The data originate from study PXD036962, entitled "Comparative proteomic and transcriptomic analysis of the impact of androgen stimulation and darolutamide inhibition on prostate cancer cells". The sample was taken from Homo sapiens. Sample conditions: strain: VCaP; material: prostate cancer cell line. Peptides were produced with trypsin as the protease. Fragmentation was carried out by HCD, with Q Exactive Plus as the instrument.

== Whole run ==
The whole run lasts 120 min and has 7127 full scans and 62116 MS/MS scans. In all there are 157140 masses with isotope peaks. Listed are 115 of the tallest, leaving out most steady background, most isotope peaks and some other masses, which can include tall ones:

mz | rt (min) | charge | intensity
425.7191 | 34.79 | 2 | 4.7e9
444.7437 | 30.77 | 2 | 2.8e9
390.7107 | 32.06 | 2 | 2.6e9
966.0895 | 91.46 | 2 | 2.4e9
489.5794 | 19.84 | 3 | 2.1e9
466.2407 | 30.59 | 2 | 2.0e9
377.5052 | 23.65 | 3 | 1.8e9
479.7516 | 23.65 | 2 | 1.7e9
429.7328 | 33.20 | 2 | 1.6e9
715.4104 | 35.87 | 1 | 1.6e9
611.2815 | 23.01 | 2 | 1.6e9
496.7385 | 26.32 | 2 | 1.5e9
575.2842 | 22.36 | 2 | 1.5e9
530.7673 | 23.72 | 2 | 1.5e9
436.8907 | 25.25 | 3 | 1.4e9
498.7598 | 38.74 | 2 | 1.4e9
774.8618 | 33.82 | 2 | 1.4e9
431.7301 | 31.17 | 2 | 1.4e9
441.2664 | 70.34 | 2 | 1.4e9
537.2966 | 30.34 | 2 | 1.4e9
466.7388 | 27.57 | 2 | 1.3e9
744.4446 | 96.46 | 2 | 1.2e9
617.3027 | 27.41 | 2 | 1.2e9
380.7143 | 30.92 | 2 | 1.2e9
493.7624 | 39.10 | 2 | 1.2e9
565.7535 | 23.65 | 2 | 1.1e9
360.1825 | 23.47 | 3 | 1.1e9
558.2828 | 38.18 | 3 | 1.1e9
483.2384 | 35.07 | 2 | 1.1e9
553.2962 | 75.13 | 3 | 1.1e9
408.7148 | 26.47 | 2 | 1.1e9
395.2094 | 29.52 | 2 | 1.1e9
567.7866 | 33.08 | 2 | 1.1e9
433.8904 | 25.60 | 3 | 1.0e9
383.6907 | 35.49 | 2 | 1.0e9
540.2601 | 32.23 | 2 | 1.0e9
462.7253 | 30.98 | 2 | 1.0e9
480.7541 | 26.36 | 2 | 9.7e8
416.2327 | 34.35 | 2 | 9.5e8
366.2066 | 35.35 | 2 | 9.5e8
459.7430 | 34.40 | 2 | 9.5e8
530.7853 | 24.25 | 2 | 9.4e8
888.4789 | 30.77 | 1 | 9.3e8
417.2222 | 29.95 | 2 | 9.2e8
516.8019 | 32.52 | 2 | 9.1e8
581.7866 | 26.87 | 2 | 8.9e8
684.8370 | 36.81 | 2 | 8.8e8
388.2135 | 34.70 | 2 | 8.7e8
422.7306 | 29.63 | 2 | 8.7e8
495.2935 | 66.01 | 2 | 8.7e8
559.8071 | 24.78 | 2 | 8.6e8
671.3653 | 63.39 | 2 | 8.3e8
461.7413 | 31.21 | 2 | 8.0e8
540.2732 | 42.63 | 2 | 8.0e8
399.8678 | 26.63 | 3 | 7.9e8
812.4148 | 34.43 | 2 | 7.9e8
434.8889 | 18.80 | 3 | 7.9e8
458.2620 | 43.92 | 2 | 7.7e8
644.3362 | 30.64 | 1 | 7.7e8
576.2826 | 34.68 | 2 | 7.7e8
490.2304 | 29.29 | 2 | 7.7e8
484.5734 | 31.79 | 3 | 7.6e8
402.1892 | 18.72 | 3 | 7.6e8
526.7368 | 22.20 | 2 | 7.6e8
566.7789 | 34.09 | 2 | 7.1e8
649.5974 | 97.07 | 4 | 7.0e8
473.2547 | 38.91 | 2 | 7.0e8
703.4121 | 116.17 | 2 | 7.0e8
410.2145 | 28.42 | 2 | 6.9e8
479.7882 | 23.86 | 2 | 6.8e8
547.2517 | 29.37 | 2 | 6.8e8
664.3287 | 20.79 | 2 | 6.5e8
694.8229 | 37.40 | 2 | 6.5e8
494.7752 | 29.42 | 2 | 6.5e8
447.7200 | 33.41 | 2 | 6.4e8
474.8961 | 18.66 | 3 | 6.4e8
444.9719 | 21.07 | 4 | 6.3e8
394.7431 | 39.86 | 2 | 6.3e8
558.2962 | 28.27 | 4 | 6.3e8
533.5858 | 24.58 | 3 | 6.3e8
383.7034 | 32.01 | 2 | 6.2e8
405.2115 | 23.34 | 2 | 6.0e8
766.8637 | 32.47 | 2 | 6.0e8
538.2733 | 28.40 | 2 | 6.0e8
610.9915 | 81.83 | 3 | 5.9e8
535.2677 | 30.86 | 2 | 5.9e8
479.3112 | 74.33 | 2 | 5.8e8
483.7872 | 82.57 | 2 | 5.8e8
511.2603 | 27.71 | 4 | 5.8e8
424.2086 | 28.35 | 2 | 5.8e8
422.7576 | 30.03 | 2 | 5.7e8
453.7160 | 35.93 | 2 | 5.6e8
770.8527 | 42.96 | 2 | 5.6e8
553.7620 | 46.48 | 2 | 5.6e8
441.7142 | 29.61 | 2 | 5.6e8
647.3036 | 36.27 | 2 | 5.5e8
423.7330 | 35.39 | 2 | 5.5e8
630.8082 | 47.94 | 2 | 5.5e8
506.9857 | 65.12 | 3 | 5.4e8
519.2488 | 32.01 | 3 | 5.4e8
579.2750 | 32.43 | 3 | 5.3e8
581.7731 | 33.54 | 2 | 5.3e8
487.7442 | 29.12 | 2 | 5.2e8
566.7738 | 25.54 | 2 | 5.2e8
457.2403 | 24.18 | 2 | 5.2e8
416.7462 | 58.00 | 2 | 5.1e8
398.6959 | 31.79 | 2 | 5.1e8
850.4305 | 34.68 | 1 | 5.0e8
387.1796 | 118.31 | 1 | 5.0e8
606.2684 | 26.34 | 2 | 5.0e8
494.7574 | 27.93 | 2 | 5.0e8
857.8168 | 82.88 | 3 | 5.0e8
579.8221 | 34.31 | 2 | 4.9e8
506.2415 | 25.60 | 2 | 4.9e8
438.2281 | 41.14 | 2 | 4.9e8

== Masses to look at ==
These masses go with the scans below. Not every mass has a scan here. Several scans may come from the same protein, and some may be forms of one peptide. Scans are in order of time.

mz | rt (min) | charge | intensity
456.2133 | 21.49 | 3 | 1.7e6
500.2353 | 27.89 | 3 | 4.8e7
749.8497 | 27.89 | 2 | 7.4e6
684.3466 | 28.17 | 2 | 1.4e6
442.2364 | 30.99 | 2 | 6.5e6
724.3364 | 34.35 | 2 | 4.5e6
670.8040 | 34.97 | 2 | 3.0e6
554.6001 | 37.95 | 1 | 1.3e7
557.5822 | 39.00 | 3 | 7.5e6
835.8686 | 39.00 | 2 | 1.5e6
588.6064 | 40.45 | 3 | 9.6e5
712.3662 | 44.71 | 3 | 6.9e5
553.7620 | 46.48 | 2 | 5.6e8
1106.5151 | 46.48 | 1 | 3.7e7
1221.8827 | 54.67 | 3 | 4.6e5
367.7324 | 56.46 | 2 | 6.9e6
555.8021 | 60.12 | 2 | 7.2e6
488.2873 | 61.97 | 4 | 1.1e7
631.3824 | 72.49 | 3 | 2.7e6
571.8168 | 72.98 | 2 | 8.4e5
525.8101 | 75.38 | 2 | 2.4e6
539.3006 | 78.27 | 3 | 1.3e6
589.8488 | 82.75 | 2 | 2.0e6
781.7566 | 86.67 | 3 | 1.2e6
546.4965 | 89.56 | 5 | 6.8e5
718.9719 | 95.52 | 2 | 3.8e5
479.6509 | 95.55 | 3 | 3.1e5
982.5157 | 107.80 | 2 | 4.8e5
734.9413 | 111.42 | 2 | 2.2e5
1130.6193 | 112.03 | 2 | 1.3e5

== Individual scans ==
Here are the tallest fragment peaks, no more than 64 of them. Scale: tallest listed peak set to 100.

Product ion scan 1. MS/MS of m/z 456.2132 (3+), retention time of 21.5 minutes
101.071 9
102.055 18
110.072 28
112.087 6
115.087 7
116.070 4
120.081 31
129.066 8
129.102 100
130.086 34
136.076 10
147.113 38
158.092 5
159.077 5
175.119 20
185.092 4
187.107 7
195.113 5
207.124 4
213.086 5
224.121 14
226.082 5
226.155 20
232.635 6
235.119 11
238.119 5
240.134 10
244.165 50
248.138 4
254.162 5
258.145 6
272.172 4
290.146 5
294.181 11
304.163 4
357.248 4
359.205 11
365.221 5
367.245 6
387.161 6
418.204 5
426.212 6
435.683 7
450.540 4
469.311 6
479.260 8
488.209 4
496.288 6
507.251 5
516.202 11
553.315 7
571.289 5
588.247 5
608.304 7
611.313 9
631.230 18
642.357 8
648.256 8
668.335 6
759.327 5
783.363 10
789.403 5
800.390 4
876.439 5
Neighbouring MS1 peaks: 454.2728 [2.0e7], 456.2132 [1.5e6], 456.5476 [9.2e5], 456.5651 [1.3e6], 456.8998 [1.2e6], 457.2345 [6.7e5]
Leading candidate: DDREDKENAFK
Confidence: 99%
Fragment annotation: [(129.102, "y1-H2O"), (147.113, "y1"), (130.086, "y1-NH3"), (120.081, "imm. F"), (102.055, "imm. E"), (631.230, "b5"), (294.181, "y2"), (516.202, "b4"), (240.134, "y4++"), (479.260, "y4"), (435.683, "b7-H2O++"), (608.304, "y5"), (387.161, "b3"), (112.087, "imm. R-NH3"), (426.212, "y7++"), (759.327, "b6"), (365.221, "y3"), (450.540, "p-NH3+++"), (488.209, "a4")]

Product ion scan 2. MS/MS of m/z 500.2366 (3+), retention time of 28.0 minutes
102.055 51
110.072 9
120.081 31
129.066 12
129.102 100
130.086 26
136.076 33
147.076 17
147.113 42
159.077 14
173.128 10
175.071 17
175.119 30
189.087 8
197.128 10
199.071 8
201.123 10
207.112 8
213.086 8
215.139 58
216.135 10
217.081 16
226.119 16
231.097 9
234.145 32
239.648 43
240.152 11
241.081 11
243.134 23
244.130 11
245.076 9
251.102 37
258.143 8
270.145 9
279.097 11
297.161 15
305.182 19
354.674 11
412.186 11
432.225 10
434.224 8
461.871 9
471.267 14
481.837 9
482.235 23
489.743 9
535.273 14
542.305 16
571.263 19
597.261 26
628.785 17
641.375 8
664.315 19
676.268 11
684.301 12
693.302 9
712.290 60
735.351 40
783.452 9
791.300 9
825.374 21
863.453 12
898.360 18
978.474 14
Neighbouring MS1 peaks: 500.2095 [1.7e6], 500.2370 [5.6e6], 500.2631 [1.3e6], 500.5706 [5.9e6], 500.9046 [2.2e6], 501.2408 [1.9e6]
Leading candidate: LEDYDKAETEASK
Confidence: 99%
Fragment annotation: [(129.102, "y1-H2O"), (215.139, "a2"), (102.055, "imm. E"), (147.113, "y1"), (735.351, "y7"), (136.076, "imm. Y"), (234.145, "y2"), (130.086, "y1-NH3"), (243.134, "b2"), (664.315, "y6"), (305.182, "y3"), (628.785, "y11++"), (535.273, "y5"), (978.474, "y9"), (863.453, "y8"), (684.301, "y12-H2O++"), (216.135, "y2-H2O"), (432.225, "y8++"), (693.302, "y12++"), (489.743, "y9++"), (434.224, "y4")]

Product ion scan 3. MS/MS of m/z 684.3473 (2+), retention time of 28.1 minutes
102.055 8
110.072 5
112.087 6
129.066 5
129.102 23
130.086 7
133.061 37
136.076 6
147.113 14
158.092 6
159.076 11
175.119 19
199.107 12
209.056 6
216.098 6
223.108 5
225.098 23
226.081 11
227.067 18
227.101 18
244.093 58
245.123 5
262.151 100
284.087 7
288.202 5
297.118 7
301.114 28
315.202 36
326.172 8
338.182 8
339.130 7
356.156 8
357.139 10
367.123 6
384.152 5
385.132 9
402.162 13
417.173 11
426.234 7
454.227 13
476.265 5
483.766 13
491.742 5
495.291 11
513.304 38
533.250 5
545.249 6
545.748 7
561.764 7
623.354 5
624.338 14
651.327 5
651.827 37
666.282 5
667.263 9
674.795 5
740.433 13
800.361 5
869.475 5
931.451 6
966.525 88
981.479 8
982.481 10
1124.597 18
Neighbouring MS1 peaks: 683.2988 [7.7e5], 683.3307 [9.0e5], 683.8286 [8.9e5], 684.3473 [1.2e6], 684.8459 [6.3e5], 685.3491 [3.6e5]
Leading candidate: DQGTPEVQPTPAK
Confidence: 99%
Fragment annotation: [(966.525, "y9"), (244.093, "b2"), (513.304, "y5"), (315.202, "y3"), (301.114, "b3"), (129.102, "y1-H2O"), (1124.597, "y11"), (227.067, "b2-NH3"), (227.101, "internal PE"), (624.338, "y6-NH3"), (147.113, "y1"), (740.433, "y7"), (483.766, "y9++"), (402.162, "b4"), (454.227, "internal PEVQ"), (199.107, "internal TP"), (495.291, "y5-H2O"), (226.081, "b2-H2O"), (159.076, "internal GT"), (385.132, "b4-NH3"), (326.172, "internal PEV"), (102.055, "imm. E"), (284.087, "b3-NH3"), (426.234, "y8-H2O++"), (130.086, "y1-NH3"), (216.098, "a2"), (384.152, "b4-H2O"), (869.475, "y8"), (623.354, "y6-H2O")]

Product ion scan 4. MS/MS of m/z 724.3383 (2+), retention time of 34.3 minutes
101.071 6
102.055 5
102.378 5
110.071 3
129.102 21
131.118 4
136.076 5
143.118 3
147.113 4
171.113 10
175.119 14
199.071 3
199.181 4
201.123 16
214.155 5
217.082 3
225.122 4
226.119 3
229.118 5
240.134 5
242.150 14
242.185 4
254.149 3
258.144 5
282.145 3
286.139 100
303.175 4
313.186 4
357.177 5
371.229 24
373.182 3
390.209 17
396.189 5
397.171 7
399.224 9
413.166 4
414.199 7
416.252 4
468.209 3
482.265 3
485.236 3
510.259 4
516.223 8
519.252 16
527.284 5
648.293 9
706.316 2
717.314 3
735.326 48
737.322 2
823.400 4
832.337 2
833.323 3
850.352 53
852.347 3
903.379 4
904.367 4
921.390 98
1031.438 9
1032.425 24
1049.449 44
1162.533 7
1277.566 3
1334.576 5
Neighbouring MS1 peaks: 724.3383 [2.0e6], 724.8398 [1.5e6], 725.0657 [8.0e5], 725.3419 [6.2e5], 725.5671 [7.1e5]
Leading candidate: LGDLQADSEESQR
Confidence: 99%
Fragment annotation: [(286.139, "b3"), (921.390, "y8"), (850.352, "y7"), (735.326, "y6"), (1049.449, "y9"), (1032.425, "y9-NH3"), (371.229, "a4"), (390.209, "y3"), (519.252, "y4"), (201.123, "internal DL-CO"), (242.150, "internal LQ"), (175.119, "y1"), (171.113, "b2"), (399.224, "b4"), (648.293, "y5"), (1031.438, "y9-H2O"), (516.223, "y9-H2O++"), (1162.533, "y10"), (414.199, "internal GDLQ"), (101.071, "imm. Q"), (229.118, "internal DL"), (357.177, "internal DLQ"), (1334.576, "y12"), (527.284, "b5"), (214.155, "internal LQ-CO"), (258.144, "a3"), (102.055, "imm. E"), (303.175, "y2"), (510.259, "b5-NH3"), (903.379, "y8-H2O"), (904.367, "y8-NH3"), (313.186, "internal LQA"), (199.071, "internal SE-H2O"), (1277.566, "y11"), (143.118, "a2"), (833.323, "y7-NH3"), (373.182, "y3-NH3"), (217.082, "internal SE"), (717.314, "y6-H2O"), (832.337, "y7-H2O")]

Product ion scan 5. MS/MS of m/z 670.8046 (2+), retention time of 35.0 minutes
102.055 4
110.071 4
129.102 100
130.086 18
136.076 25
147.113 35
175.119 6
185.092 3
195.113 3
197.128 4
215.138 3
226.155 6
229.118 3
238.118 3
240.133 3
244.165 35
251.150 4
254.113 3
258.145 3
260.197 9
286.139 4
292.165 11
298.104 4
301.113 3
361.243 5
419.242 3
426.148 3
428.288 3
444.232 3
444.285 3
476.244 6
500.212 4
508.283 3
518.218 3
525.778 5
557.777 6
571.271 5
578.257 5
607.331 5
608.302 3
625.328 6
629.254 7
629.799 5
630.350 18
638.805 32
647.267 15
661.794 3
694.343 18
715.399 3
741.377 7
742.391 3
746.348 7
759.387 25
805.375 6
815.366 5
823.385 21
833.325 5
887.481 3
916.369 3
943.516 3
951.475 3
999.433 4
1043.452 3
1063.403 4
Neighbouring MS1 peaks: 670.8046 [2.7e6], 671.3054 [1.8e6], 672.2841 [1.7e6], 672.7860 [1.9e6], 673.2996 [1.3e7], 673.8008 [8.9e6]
Leading candidate: (pyro)-QDYKEGEM(ox)TLK
Confidence: 99%
Fragment annotation: [(129.102, "y1-H2O"), (147.113, "y1"), (638.805, "p-CH4SO++"), (136.076, "imm. Y"), (759.387, "y7-CH4SO"), (823.385, "y7"), (630.350, "y6-CH4SO"), (694.343, "y6"), (130.086, "y1-NH3"), (647.267, "b5"), (260.197, "y2"), (629.254, "b5-H2O"), (805.375, "y7-H2O"), (476.244, "y8++"), (557.777, "y9++"), (525.778, "y9-CH4SO++"), (833.325, "b7"), (361.243, "y3"), (102.055, "imm. E"), (500.212, "b4-H2O"), (1063.403, "b9-H2O"), (661.794, "p-H2O++"), (887.481, "y8-CH4SO"), (916.369, "b8-CH4SO"), (518.218, "b4"), (444.285, "y4-CH4SO"), (508.283, "y4"), (951.475, "y8")]

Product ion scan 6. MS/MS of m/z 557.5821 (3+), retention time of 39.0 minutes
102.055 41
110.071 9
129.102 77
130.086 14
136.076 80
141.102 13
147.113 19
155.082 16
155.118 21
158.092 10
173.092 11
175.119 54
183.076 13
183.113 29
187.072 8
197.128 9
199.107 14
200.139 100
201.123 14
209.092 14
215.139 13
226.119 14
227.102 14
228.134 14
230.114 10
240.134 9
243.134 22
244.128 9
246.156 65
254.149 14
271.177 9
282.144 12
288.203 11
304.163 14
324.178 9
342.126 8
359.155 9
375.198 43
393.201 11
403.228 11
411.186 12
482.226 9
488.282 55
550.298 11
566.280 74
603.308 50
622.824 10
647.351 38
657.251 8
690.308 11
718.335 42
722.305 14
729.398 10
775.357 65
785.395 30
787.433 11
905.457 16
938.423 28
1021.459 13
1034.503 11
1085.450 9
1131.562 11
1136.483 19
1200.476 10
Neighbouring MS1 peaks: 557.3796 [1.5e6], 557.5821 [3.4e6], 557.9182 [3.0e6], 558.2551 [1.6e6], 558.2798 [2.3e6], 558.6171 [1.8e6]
Leading candidate: NLDKDM(ox)YGDDLEAR
Confidence: 99%
Fragment annotation: [(200.139, "a2"), (136.076, "imm. Y"), (246.156, "y2"), (775.357, "y7"), (488.282, "y4"), (175.119, "y1"), (603.308, "y5"), (375.198, "y3"), (718.335, "y6"), (102.055, "imm. E"), (938.423, "y8"), (243.134, "internal LE"), (1136.483, "y10-CH4SO"), (722.305, "y12++"), (228.134, "b2"), (1021.459, "y9-CH4SO"), (215.139, "internal LE-CO"), (690.308, "y12-CH4SO++"), (158.092, "y1-NH3"), (1200.476, "y10"), (244.128, "internal DK"), (359.155, "internal DKD"), (1085.450, "y9")]

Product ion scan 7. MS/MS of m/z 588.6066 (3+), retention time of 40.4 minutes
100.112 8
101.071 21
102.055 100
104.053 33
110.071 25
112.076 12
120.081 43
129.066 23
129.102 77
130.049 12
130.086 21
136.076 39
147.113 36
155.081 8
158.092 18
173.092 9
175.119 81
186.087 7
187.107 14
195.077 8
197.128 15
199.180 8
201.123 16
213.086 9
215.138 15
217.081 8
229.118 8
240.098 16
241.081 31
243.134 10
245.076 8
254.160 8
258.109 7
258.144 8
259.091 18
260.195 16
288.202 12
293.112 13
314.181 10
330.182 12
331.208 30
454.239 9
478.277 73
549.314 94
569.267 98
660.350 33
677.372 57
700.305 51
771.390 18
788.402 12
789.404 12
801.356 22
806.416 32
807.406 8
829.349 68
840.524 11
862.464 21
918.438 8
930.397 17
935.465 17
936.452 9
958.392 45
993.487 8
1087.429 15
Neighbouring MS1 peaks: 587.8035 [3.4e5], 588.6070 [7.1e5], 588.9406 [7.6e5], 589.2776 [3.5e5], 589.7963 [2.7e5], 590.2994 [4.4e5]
Leading candidate: RPAEDMEEEQAFK(fo)R
Confidence: 90%
Fragment annotation: [(102.055, "imm. E"), (569.267, "b5"), (549.314, "y4"), (175.119, "y1"), (478.277, "y3"), (829.349, "b7"), (677.372, "y5"), (700.305, "b6"), (958.392, "b8"), (120.081, "imm. F"), (660.350, "y5-NH3"), (104.053, "imm. M"), (806.416, "y6"), (241.081, "internal EE-H2O"), (331.208, "y2"), (801.356, "a7"), (101.071, "imm. Q"), (158.092, "y1-NH3"), (259.091, "internal EE"), (935.465, "y7"), (930.397, "a8"), (240.098, "internal EQ-H2O"), (1087.429, "b9"), (789.404, "y6-H2O isotope"), (788.402, "y6-H2O"), (314.181, "y2-NH3"), (454.239, "b4"), (254.160, "b2"), (918.438, "y7-NH3"), (245.076, "internal ED"), (217.081, "internal ED-CO"), (258.109, "internal EQ")]

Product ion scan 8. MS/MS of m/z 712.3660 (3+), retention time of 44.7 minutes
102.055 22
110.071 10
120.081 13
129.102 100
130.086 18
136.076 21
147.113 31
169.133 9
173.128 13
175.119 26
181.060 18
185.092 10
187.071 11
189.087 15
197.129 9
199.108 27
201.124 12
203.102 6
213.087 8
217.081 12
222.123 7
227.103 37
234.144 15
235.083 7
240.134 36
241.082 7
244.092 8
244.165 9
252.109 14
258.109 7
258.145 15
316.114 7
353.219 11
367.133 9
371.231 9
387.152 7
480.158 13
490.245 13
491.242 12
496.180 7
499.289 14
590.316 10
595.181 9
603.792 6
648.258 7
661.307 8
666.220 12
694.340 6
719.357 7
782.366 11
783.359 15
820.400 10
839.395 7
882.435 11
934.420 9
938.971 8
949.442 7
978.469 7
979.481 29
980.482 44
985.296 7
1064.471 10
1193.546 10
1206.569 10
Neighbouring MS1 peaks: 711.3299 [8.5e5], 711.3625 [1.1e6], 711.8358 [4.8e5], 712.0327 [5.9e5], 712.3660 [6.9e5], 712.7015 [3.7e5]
Leading candidate: EKLSILEKEDETEVQESK as its M+1 isotope
Confidence: 99%
Fragment annotation: [(129.102, "y1-H2O"), (240.134, "b2-H2O"), (147.113, "y1"), (102.055, "a1"), (130.086, "y1-NH3"), (234.144, "y2"), (258.145, "b2"), (491.242, "y4"), (882.435, "y15++"), (782.366, "y13++"), (353.219, "b3-H2O"), (820.400, "y7"), (590.316, "y5"), (1064.471, "y9"), (371.231, "b3"), (661.307, "y11++"), (938.971, "y16++"), (719.357, "y6"), (949.442, "y8")]

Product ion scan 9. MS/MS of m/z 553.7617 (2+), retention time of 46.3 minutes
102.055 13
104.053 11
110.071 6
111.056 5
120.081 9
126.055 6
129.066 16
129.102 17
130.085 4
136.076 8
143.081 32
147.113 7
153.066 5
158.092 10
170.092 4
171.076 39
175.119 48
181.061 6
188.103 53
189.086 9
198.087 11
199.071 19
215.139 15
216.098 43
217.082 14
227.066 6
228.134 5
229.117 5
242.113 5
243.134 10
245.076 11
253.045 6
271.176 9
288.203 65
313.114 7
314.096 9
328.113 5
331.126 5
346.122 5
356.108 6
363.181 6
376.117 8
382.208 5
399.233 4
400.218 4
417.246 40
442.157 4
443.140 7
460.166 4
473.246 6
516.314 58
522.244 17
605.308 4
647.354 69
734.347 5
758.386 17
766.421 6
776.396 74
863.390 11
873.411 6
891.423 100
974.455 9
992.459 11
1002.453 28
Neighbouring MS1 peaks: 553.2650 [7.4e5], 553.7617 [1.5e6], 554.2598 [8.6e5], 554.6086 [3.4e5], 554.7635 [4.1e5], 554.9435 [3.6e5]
Leading candidate: NTDEMVELR
Confidence: 99%
Fragment annotation: [(891.423, "y7"), (776.396, "y6"), (647.354, "y5"), (288.203, "y2"), (516.314, "y4"), (188.103, "a2"), (175.119, "y1"), (216.098, "b2"), (417.246, "y3"), (199.071, "b2-NH3"), (758.386, "y6-H2O"), (215.139, "internal EL-CO"), (217.082, "internal TD"), (102.055, "imm. E"), (245.076, "internal DE"), (104.053, "imm. M"), (198.087, "b2-H2O"), (243.134, "internal EL"), (158.092, "y1-NH3"), (974.455, "y8-H2O"), (314.096, "b3-NH3"), (271.176, "y2-NH3"), (189.086, "internal TD-CO"), (376.117, "internal DEM"), (313.114, "b3-H2O"), (443.140, "b4-NH3"), (227.066, "internal DE-H2O"), (873.411, "y7-H2O"), (346.122, "internal TDE"), (328.113, "internal TDE-H2O"), (229.117, "internal VE"), (331.126, "b3"), (460.166, "b4"), (442.157, "b4-H2O"), (400.218, "y3-NH3"), (399.233, "y3-H2O")]

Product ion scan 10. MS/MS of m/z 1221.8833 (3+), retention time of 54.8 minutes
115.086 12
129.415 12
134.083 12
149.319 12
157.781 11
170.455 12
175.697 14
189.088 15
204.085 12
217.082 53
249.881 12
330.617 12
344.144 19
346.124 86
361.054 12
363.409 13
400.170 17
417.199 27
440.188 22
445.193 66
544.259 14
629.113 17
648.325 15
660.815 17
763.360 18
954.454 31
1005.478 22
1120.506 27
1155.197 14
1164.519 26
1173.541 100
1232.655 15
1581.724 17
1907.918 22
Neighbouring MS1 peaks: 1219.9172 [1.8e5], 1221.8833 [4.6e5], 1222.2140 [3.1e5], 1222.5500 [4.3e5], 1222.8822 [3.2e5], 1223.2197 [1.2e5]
Leading candidate: TDEVVSDQTDDIPGGNNPSTTEATVDLEDEKERS
Confidence: 90%
Fragment annotation: [(1173.541, "y22++"), (346.124, "b3"), (445.193, "b4"), (217.082, "b2"), (1120.506, "y9"), (417.199, "a4"), (1164.519, "y22-H2O++"), (1005.478, "y8"), (440.188, "internal PGGNN"), (344.144, "internal DEV"), (763.360, "y6"), (660.815, "y11++"), (189.088, "a2"), (648.325, "y5"), (544.259, "b5")]

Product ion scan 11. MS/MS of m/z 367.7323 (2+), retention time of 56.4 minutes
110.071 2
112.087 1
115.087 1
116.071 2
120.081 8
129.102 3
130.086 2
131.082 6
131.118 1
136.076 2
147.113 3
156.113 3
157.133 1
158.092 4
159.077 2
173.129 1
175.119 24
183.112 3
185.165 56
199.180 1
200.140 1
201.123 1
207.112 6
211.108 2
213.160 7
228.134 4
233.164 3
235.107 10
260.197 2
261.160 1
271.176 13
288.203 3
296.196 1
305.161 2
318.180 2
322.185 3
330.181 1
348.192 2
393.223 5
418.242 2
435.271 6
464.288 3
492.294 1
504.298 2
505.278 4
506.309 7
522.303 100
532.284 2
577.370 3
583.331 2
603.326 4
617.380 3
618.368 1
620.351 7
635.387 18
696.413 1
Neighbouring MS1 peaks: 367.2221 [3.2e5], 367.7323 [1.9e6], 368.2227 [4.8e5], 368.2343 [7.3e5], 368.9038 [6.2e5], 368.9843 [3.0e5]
Leading candidate: AAKGFLK
Confidence: 70%
Fragment annotation: [(271.176, "b3"), (120.081, "imm. F"), (147.113, "y1"), (129.102, "y1-H2O"), (464.288, "y4"), (260.197, "y2"), (130.086, "y1-NH3"), (115.087, "a2")]

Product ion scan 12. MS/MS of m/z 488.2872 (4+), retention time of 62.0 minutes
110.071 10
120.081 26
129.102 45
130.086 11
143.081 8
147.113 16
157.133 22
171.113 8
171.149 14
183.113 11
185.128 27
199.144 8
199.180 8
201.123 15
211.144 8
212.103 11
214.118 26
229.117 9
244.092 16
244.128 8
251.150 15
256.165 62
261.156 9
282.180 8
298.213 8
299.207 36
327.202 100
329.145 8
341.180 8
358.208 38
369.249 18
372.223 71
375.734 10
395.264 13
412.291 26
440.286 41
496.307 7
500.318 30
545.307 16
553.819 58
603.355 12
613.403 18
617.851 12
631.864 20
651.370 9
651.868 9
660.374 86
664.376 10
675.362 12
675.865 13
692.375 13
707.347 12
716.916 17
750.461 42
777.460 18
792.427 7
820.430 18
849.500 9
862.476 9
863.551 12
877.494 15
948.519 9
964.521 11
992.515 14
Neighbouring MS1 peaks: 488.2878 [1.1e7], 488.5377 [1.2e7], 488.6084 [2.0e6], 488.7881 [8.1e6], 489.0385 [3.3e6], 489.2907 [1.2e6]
Leading candidate: IAGAGLLFVGGGIGGTILYAK as its M+2 isotope
Confidence: 55%
Fragment annotation: [(553.819, "y12++"), (129.102, "y1-H2O"), (185.128, "b2"), (120.081, "imm. F"), (157.133, "a2"), (147.113, "y1"), (545.307, "y12-NH3++"), (201.123, "y2-NH3"), (603.355, "y13++"), (130.086, "y1-NH3")]

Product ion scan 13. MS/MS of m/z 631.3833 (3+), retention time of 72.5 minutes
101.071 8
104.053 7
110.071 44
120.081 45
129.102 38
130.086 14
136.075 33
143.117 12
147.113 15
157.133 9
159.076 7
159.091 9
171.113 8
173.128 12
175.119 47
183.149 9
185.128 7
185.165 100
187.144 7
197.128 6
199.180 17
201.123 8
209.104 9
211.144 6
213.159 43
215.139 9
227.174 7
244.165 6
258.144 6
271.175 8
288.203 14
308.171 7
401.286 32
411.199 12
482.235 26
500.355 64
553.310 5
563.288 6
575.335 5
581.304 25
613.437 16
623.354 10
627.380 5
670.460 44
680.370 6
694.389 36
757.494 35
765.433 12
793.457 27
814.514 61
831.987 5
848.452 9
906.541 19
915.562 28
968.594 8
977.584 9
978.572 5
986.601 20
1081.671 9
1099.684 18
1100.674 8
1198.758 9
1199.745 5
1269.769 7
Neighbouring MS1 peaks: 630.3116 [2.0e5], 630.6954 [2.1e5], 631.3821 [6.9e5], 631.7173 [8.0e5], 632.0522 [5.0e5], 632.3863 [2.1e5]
Leading candidate: LVSSVHAVLATGSGIVIIR
Confidence: 99%
Fragment annotation: [(185.165, "a2"), (500.355, "y4"), (814.514, "y8"), (175.119, "y1"), (670.460, "y6"), (110.071, "imm. H"), (213.159, "b2"), (694.389, "b7"), (757.494, "y7"), (401.286, "y3"), (915.562, "y9"), (793.457, "b8"), (986.601, "y10"), (906.541, "b9"), (1099.684, "y11"), (199.180, "internal II-CO"), (613.437, "y5"), (288.203, "y2"), (143.117, "internal AV-CO"), (411.199, "internal SSVH"), (623.354, "b6"), (209.104, "internal HA"), (1081.671, "y11-H2O"), (1198.758, "y12"), (157.133, "internal LA-CO"), (977.584, "b10"), (271.175, "y2-NH3"), (968.594, "y10-H2O"), (171.113, "internal AV"), (159.076, "internal TG"), (227.174, "internal II"), (308.171, "internal VHA"), (185.128, "internal LA"), (258.144, "internal SGI"), (831.987, "y17-NH3++")]

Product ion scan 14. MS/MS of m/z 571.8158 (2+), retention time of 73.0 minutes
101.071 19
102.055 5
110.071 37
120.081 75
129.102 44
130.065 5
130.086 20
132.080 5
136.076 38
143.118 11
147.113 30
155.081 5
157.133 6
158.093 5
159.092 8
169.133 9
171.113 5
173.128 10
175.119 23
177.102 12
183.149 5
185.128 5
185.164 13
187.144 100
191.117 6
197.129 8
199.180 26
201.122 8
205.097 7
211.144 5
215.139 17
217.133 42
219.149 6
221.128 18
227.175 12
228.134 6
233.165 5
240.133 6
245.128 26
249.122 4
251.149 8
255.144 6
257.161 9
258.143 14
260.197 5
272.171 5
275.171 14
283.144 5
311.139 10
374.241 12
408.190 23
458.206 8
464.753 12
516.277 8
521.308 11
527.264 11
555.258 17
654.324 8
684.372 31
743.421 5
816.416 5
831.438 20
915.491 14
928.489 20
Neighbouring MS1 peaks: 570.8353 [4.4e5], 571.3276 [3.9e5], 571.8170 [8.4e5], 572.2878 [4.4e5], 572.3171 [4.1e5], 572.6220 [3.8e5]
Leading candidate: TLPFYFVQK
Confidence: 99%
Fragment annotation: [(187.144, "a2"), (120.081, "imm. F"), (129.102, "y1-H2O"), (217.133, "internal PF-CO"), (136.076, "imm. Y"), (684.372, "y5"), (147.113, "y1"), (245.128, "internal PF"), (408.190, "internal PFY"), (130.086, "y1-NH3"), (831.438, "y6"), (928.489, "y7"), (101.071, "imm. Q"), (215.139, "b2"), (555.258, "internal PFYF"), (258.143, "y2-NH3"), (275.171, "y2"), (464.753, "y7++"), (374.241, "y3"), (521.308, "y4"), (311.139, "internal FY"), (257.161, "y2-H2O"), (197.129, "b2-H2O"), (654.324, "internal PFYFV"), (458.206, "internal FYF"), (228.134, "internal VQ"), (183.149, "internal LP-CO"), (283.144, "internal FY-CO"), (211.144, "internal LP")]

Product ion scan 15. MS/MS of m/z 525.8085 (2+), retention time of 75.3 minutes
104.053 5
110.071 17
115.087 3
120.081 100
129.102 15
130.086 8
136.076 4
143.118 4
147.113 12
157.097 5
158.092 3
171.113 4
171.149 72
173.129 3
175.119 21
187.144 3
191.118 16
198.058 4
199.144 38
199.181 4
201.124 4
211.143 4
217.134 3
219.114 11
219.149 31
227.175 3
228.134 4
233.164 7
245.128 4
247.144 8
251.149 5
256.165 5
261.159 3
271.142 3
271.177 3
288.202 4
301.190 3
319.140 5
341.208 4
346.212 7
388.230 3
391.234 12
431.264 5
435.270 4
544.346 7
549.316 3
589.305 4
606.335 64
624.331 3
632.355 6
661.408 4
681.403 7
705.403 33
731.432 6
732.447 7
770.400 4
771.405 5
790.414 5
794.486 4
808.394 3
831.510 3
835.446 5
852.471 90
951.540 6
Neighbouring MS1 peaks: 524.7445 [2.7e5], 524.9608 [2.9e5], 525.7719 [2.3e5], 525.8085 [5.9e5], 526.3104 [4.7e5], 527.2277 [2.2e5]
Leading candidate: VVFVGNFLR
Confidence: 99%
Fragment annotation: [(120.081, "imm. F"), (852.471, "y7"), (171.149, "a2"), (606.335, "y5"), (199.144, "b2"), (705.403, "y6"), (219.149, "internal VF-CO"), (175.119, "y1"), (129.102, "internal VG-CO"), (247.144, "internal VF"), (233.164, "internal FL-CO"), (346.212, "b3"), (951.540, "y8"), (157.097, "internal VG"), (835.446, "y7-NH3"), (319.140, "internal GNF"), (435.270, "y3"), (288.202, "y2"), (589.305, "y5-NH3"), (271.177, "y2-NH3"), (261.159, "internal FL"), (158.092, "y1-NH3"), (271.142, "internal VGN"), (549.316, "y4")]

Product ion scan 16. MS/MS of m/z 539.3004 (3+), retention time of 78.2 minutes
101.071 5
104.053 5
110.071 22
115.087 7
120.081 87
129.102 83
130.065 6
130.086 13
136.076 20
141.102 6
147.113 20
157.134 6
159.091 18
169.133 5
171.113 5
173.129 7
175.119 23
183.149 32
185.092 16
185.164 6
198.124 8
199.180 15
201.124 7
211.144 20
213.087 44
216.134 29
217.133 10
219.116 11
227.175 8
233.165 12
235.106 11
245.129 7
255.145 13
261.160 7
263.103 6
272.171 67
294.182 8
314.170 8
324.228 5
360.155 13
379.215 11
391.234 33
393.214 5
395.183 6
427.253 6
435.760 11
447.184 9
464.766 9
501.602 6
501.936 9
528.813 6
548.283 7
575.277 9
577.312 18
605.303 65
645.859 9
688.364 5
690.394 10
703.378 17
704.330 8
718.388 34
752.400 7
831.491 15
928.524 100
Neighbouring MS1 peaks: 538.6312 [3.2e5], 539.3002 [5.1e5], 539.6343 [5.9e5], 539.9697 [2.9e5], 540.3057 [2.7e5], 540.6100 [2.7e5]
Leading candidate: LPDFSKPLLGFEPR
Confidence: 99%
Fragment annotation: [(928.524, "y8"), (120.081, "imm. F"), (272.171, "y2"), (605.303, "y5"), (213.087, "internal PD"), (718.388, "y6"), (183.149, "a2"), (216.134, "internal SK"), (175.119, "y1"), (211.144, "b2"), (703.378, "y12++"), (185.092, "internal PD-CO"), (199.180, "internal LL-CO"), (360.155, "internal PDF"), (255.145, "y2-NH3"), (235.106, "internal FS"), (447.184, "internal PDFS"), (464.766, "y8++"), (645.859, "y11++"), (501.936, "y13+++ isotope"), (227.175, "internal LL"), (198.124, "internal SK-H2O"), (548.283, "y4"), (501.602, "y13+++"), (263.103, "internal DF"), (528.813, "y9++"), (324.228, "internal PLL"), (688.364, "b6"), (171.113, "internal LG"), (393.214, "b7++")]

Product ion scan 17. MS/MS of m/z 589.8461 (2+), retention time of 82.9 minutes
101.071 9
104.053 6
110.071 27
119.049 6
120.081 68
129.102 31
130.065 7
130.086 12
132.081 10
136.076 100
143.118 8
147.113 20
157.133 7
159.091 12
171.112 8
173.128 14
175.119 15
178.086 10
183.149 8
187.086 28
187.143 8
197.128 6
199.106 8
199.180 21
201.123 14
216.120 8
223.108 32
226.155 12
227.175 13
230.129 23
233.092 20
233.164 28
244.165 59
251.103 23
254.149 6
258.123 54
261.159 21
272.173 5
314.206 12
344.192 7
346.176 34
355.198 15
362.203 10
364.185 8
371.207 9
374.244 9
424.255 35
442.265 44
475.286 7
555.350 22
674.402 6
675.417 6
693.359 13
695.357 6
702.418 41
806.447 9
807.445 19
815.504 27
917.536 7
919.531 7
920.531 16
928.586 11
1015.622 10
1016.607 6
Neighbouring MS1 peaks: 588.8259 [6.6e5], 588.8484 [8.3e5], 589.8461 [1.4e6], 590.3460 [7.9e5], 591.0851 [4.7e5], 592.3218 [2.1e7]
Leading candidate: YSLLFLPTPK
Confidence: 99%
Fragment annotation: [(136.076, "imm. Y"), (120.081, "imm. F"), (244.165, "y2"), (442.265, "y4"), (702.418, "y6"), (424.255, "y4-H2O"), (346.176, "b3-H2O"), (223.108, "a2"), (129.102, "y1-H2O"), (233.164, "internal LF-CO"), (815.504, "y7"), (251.103, "b2"), (555.350, "y5"), (199.180, "internal LL-CO"), (261.159, "internal LF"), (147.113, "y1"), (233.092, "b2-H2O"), (201.123, "internal SL"), (173.128, "internal SL-CO"), (227.175, "internal LL"), (130.086, "y1-NH3"), (226.155, "y2-H2O"), (314.206, "internal SLL"), (928.586, "y8"), (1015.622, "y9"), (374.244, "internal LLF"), (364.185, "b3"), (199.106, "internal PT"), (171.112, "internal PT-CO")]

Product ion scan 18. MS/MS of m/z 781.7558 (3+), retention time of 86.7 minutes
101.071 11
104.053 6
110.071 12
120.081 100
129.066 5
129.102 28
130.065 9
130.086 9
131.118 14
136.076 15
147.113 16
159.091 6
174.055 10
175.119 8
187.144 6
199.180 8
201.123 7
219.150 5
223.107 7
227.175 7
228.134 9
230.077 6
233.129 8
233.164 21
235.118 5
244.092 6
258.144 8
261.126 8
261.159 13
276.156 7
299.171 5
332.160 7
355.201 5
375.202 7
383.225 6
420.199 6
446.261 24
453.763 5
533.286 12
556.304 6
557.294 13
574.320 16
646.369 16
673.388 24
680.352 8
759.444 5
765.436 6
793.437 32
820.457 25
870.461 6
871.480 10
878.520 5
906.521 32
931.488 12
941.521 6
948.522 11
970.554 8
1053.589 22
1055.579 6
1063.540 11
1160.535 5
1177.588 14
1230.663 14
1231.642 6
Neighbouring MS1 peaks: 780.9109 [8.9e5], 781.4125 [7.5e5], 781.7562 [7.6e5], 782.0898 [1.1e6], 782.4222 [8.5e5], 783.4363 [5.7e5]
Leading candidate: FLPHGQLLFLNDQFVQGLEK
Confidence: 99%
Fragment annotation: [(120.081, "imm. F"), (793.437, "b7"), (906.521, "b8"), (129.102, "y1-H2O"), (820.457, "y7"), (673.388, "y6"), (446.261, "y4"), (1053.589, "b9"), (233.164, "a2"), (147.113, "y1"), (574.320, "y5"), (646.369, "internal PHGQLL"), (1177.588, "y10"), (557.294, "y5-NH3"), (261.159, "b2"), (931.488, "y8-NH3"), (110.071, "imm. H"), (533.286, "internal PHGQL"), (101.071, "imm. Q"), (1063.540, "y9"), (948.522, "y8"), (130.086, "y1-NH3"), (228.134, "internal LN"), (258.144, "y2-H2O"), (680.352, "b6"), (199.180, "internal LL-CO"), (375.202, "internal FLN"), (276.156, "y2"), (227.175, "internal LL"), (556.304, "y5-H2O"), (230.077, "internal ND"), (420.199, "internal PHGQ"), (244.092, "internal DQ"), (765.436, "a7"), (235.118, "internal PH"), (453.763, "b8++"), (878.520, "a8"), (299.171, "internal GQL")]

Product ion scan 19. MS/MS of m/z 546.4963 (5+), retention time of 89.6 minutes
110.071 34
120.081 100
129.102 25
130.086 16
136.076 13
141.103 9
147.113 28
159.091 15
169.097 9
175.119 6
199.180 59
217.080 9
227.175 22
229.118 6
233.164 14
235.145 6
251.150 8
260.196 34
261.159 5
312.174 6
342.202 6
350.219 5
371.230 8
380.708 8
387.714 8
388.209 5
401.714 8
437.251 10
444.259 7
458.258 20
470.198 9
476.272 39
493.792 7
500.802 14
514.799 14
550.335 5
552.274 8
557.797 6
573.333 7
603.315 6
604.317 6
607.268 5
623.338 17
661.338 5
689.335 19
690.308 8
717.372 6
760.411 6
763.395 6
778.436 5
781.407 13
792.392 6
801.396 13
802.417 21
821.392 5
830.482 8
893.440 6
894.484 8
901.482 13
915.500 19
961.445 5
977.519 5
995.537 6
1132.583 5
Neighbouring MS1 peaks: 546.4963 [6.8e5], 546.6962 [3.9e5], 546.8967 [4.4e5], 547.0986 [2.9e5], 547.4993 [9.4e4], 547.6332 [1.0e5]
Leading candidate: ILDSVLHHLVPAWDHTLGTFSEIK
Confidence: 99%
Fragment annotation: [(120.081, "imm. F"), (199.180, "a2"), (476.272, "y4"), (260.196, "y2"), (110.071, "imm. H"), (147.113, "y1"), (129.102, "y1-H2O"), (227.175, "b2"), (458.258, "b8++"), (915.500, "b8"), (623.338, "y5"), (130.086, "y1-NH3"), (159.091, "imm. W"), (514.799, "b9++"), (781.407, "y7"), (801.396, "y14++"), (437.251, "internal SVLH"), (470.198, "internal PAWD"), (169.097, "internal PA"), (141.103, "internal PA-CO"), (217.080, "internal SE"), (251.150, "internal LH"), (371.230, "y3-H2O"), (894.484, "y8"), (557.797, "y10-H2O++"), (792.392, "y14-H2O++"), (342.202, "b3"), (995.537, "y9"), (312.174, "y5++"), (763.395, "y7-H2O"), (229.118, "internal LD"), (1132.583, "y10"), (388.209, "internal LHH"), (350.219, "internal VLH"), (977.519, "y9-H2O"), (778.436, "b7")]

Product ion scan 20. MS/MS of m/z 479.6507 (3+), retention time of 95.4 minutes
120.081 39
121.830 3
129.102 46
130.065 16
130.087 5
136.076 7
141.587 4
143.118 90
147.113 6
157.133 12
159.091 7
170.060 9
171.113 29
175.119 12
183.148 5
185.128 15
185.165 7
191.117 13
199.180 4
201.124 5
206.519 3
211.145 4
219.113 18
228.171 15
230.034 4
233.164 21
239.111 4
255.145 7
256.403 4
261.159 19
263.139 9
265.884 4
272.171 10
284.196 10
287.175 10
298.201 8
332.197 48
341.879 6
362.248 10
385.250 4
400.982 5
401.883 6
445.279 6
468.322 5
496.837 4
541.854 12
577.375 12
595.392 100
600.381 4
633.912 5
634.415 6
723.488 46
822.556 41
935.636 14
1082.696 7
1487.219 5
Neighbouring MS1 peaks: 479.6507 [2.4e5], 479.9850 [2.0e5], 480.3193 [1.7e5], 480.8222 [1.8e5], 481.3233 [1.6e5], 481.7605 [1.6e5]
Leading candidate: GLLAFLVKPLLPR
Confidence: 99%
Fragment annotation: [(595.392, "y5"), (143.118, "a2"), (332.197, "internal LAF"), (723.488, "y6"), (822.556, "y7"), (120.081, "imm. F"), (171.113, "b2"), (233.164, "internal FL-CO"), (261.159, "internal FL"), (219.113, "internal AF"), (185.128, "internal LA"), (228.171, "internal VK"), (935.636, "y8"), (191.117, "internal AF-CO"), (577.375, "y10++"), (175.119, "y1"), (157.133, "internal LA-CO"), (541.854, "y9++"), (272.171, "y2"), (284.196, "b3"), (362.248, "y6++"), (298.201, "y5++"), (255.145, "y2-NH3"), (1082.696, "y9"), (445.279, "internal LLAF"), (634.415, "y11++ isotope"), (633.912, "y11++"), (468.322, "y8++"), (183.148, "internal PL-CO"), (385.250, "y3"), (211.145, "internal PL")]

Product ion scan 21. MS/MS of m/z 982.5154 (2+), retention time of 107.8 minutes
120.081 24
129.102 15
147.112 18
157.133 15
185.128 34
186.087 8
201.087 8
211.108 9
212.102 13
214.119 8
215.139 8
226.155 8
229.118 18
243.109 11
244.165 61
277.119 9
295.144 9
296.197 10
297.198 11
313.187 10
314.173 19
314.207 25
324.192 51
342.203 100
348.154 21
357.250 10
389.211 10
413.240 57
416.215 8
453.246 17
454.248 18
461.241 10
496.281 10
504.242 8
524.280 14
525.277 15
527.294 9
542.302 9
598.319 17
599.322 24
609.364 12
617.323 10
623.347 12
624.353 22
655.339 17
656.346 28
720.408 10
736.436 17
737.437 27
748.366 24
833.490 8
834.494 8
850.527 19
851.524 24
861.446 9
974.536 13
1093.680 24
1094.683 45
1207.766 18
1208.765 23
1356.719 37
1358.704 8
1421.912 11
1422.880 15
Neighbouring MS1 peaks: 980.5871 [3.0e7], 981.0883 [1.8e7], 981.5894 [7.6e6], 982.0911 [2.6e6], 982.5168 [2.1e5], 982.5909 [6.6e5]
Leading candidate: IAEFFPDAVLIMLDNQK
Confidence: 99%
Fragment annotation: [(1356.719, "y12"), (185.128, "b2"), (599.322, "y5-H2O"), (120.081, "imm. F"), (748.366, "y6"), (348.154, "internal AEF"), (314.173, "b3"), (147.112, "y1"), (157.133, "a2"), (129.102, "y1-H2O"), (974.536, "y8"), (609.364, "internal PDAVLI"), (389.211, "y3"), (461.241, "b4"), (617.323, "y5"), (861.446, "y7"), (504.242, "y4")]

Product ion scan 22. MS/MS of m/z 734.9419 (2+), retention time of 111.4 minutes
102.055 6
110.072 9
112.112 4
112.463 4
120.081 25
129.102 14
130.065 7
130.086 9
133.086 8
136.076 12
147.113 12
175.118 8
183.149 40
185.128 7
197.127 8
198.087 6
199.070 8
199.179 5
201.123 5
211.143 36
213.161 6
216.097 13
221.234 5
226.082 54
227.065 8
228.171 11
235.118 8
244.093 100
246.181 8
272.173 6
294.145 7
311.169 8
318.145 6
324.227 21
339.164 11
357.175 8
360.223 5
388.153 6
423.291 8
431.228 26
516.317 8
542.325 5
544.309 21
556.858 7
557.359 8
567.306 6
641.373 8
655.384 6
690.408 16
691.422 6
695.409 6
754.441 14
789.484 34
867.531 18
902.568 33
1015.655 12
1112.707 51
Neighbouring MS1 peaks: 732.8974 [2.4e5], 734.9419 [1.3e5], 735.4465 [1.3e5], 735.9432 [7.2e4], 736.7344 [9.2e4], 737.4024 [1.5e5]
Leading candidate: ENLPLIVW(diox)LLVK
Confidence: 85%
Fragment annotation: [(244.093, "b2"), (226.082, "b2-H2O"), (1112.707, "y9"), (183.149, "internal LP-CO"), (211.143, "internal LP"), (789.484, "y6"), (902.568, "y7"), (431.228, "internal IVW(diox)"), (544.309, "internal LIVW(diox)"), (324.227, "internal LPL"), (690.408, "y5"), (129.102, "y1-H2O"), (216.097, "a2"), (1015.655, "y8"), (147.113, "y1"), (339.164, "b3-H2O"), (228.171, "y2-H2O"), (130.086, "y1-NH3"), (357.175, "b3"), (557.359, "y9++ isotope"), (246.181, "y2"), (227.065, "b2-NH3"), (556.858, "y9++"), (102.055, "a1"), (318.145, "internal VW(diox)"), (567.306, "b5"), (213.161, "internal IV")]

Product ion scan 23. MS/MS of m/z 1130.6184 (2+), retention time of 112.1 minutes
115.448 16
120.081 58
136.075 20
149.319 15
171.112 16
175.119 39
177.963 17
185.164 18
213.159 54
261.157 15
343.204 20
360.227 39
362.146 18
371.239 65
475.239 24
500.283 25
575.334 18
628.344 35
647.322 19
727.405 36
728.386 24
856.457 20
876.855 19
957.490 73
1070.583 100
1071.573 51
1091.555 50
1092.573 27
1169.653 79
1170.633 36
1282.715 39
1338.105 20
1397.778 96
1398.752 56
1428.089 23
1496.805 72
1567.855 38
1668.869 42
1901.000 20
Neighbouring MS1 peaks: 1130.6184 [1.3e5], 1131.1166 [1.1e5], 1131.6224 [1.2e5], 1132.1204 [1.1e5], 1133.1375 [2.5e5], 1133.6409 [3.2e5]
Leading candidate: VLFMTTAVDLVITEVQEPVR
Confidence: 99%
Fragment annotation: [(1070.583, "y9"), (1397.778, "y12"), (1169.653, "y10"), (957.490, "y8"), (1496.805, "y13"), (371.239, "y3"), (120.081, "imm. F"), (213.159, "b2"), (360.227, "b3"), (175.119, "y1"), (1282.715, "y11"), (1567.855, "y14"), (727.405, "y6"), (628.344, "y5"), (500.283, "y4"), (856.457, "y7"), (1901.000, "y17"), (185.164, "a2"), (171.112, "internal AV"), (261.157, "internal LF")]

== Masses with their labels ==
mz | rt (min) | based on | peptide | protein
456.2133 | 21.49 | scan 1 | DDREDKENAFK | DNMT1
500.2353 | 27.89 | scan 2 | LEDYDKAETEASK | UNC45A
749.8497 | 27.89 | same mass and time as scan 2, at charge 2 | LEDYDKAETEASK | UNC45A
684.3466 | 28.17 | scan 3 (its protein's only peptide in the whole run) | DQGTPEVQPTPAK | RECQL5 (rests on one peptide)
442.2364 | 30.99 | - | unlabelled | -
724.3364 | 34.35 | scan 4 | LGDLQADSEESQR | MYO18A
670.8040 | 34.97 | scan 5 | (pyro)-QDYKEGEM(ox)TLK | PSMA4
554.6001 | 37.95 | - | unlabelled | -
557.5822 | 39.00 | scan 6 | NLDKDM(ox)YGDDLEAR | SNW1
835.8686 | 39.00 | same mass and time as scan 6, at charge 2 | NLDKDM(ox)YGDDLEAR | SNW1
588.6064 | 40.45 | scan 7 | RPAEDMEEEQAFK(fo)R | HNRNPK
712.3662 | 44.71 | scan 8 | EKLSILEKEDETEVQESK as its M+1 isotope | AKAP9
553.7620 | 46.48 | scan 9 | NTDEMVELR | HNRNPK
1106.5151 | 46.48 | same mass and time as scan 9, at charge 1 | NTDEMVELR | HNRNPK
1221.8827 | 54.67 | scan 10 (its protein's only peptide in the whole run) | TDEVVSDQTDDIPGGNNPSTTEATVDLEDEKERS | ZNF280D (rests on one peptide)
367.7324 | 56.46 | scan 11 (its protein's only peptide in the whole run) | AAKGFLK (uncertain) | ACSBG1, if the peptide is right (rests on one peptide)
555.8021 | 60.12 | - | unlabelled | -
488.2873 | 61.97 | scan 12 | IAGAGLLFVGGGIGGTILYAK as its M+2 isotope (uncertain) | IMMT, if the peptide is right
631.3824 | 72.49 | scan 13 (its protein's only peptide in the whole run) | LVSSVHAVLATGSGIVIIR | TLCD3A (rests on one peptide)
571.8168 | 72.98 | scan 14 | TLPFYFVQK | PARP12
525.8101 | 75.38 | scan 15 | VVFVGNFLR | PANK2 (or a close relative)
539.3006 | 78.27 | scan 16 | LPDFSKPLLGFEPR | DISP2
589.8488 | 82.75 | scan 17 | YSLLFLPTPK | DISP2
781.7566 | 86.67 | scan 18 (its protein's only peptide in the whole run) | FLPHGQLLFLNDQFVQGLEK | AP5S1 (rests on one peptide)
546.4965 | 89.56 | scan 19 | ILDSVLHHLVPAWDHTLGTFSEIK | HECTD3
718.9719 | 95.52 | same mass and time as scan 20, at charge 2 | GLLAFLVKPLLPR | FAAH
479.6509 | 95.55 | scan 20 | GLLAFLVKPLLPR | FAAH
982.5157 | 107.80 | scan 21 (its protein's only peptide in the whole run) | IAEFFPDAVLIMLDNQK | EMC9 (rests on one peptide)
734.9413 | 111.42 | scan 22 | ENLPLIVW(diox)LLVK | DPM1
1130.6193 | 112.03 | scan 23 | VLFMTTAVDLVITEVQEPVR | RABGAP1

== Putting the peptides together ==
- Scans 7 and 9: 2 peptides of Heterogeneous nuclear ribonucleoprotein K (HNRNPK, P61978). These scans cover residues 22-35 and 38-46 of its 463 residues.
- Scans 16 and 17: 2 peptides of Protein dispatched homolog 2 (DISP2, A7MBM2). These scans cover residues 193-206 and 435-444 of its 1401 residues.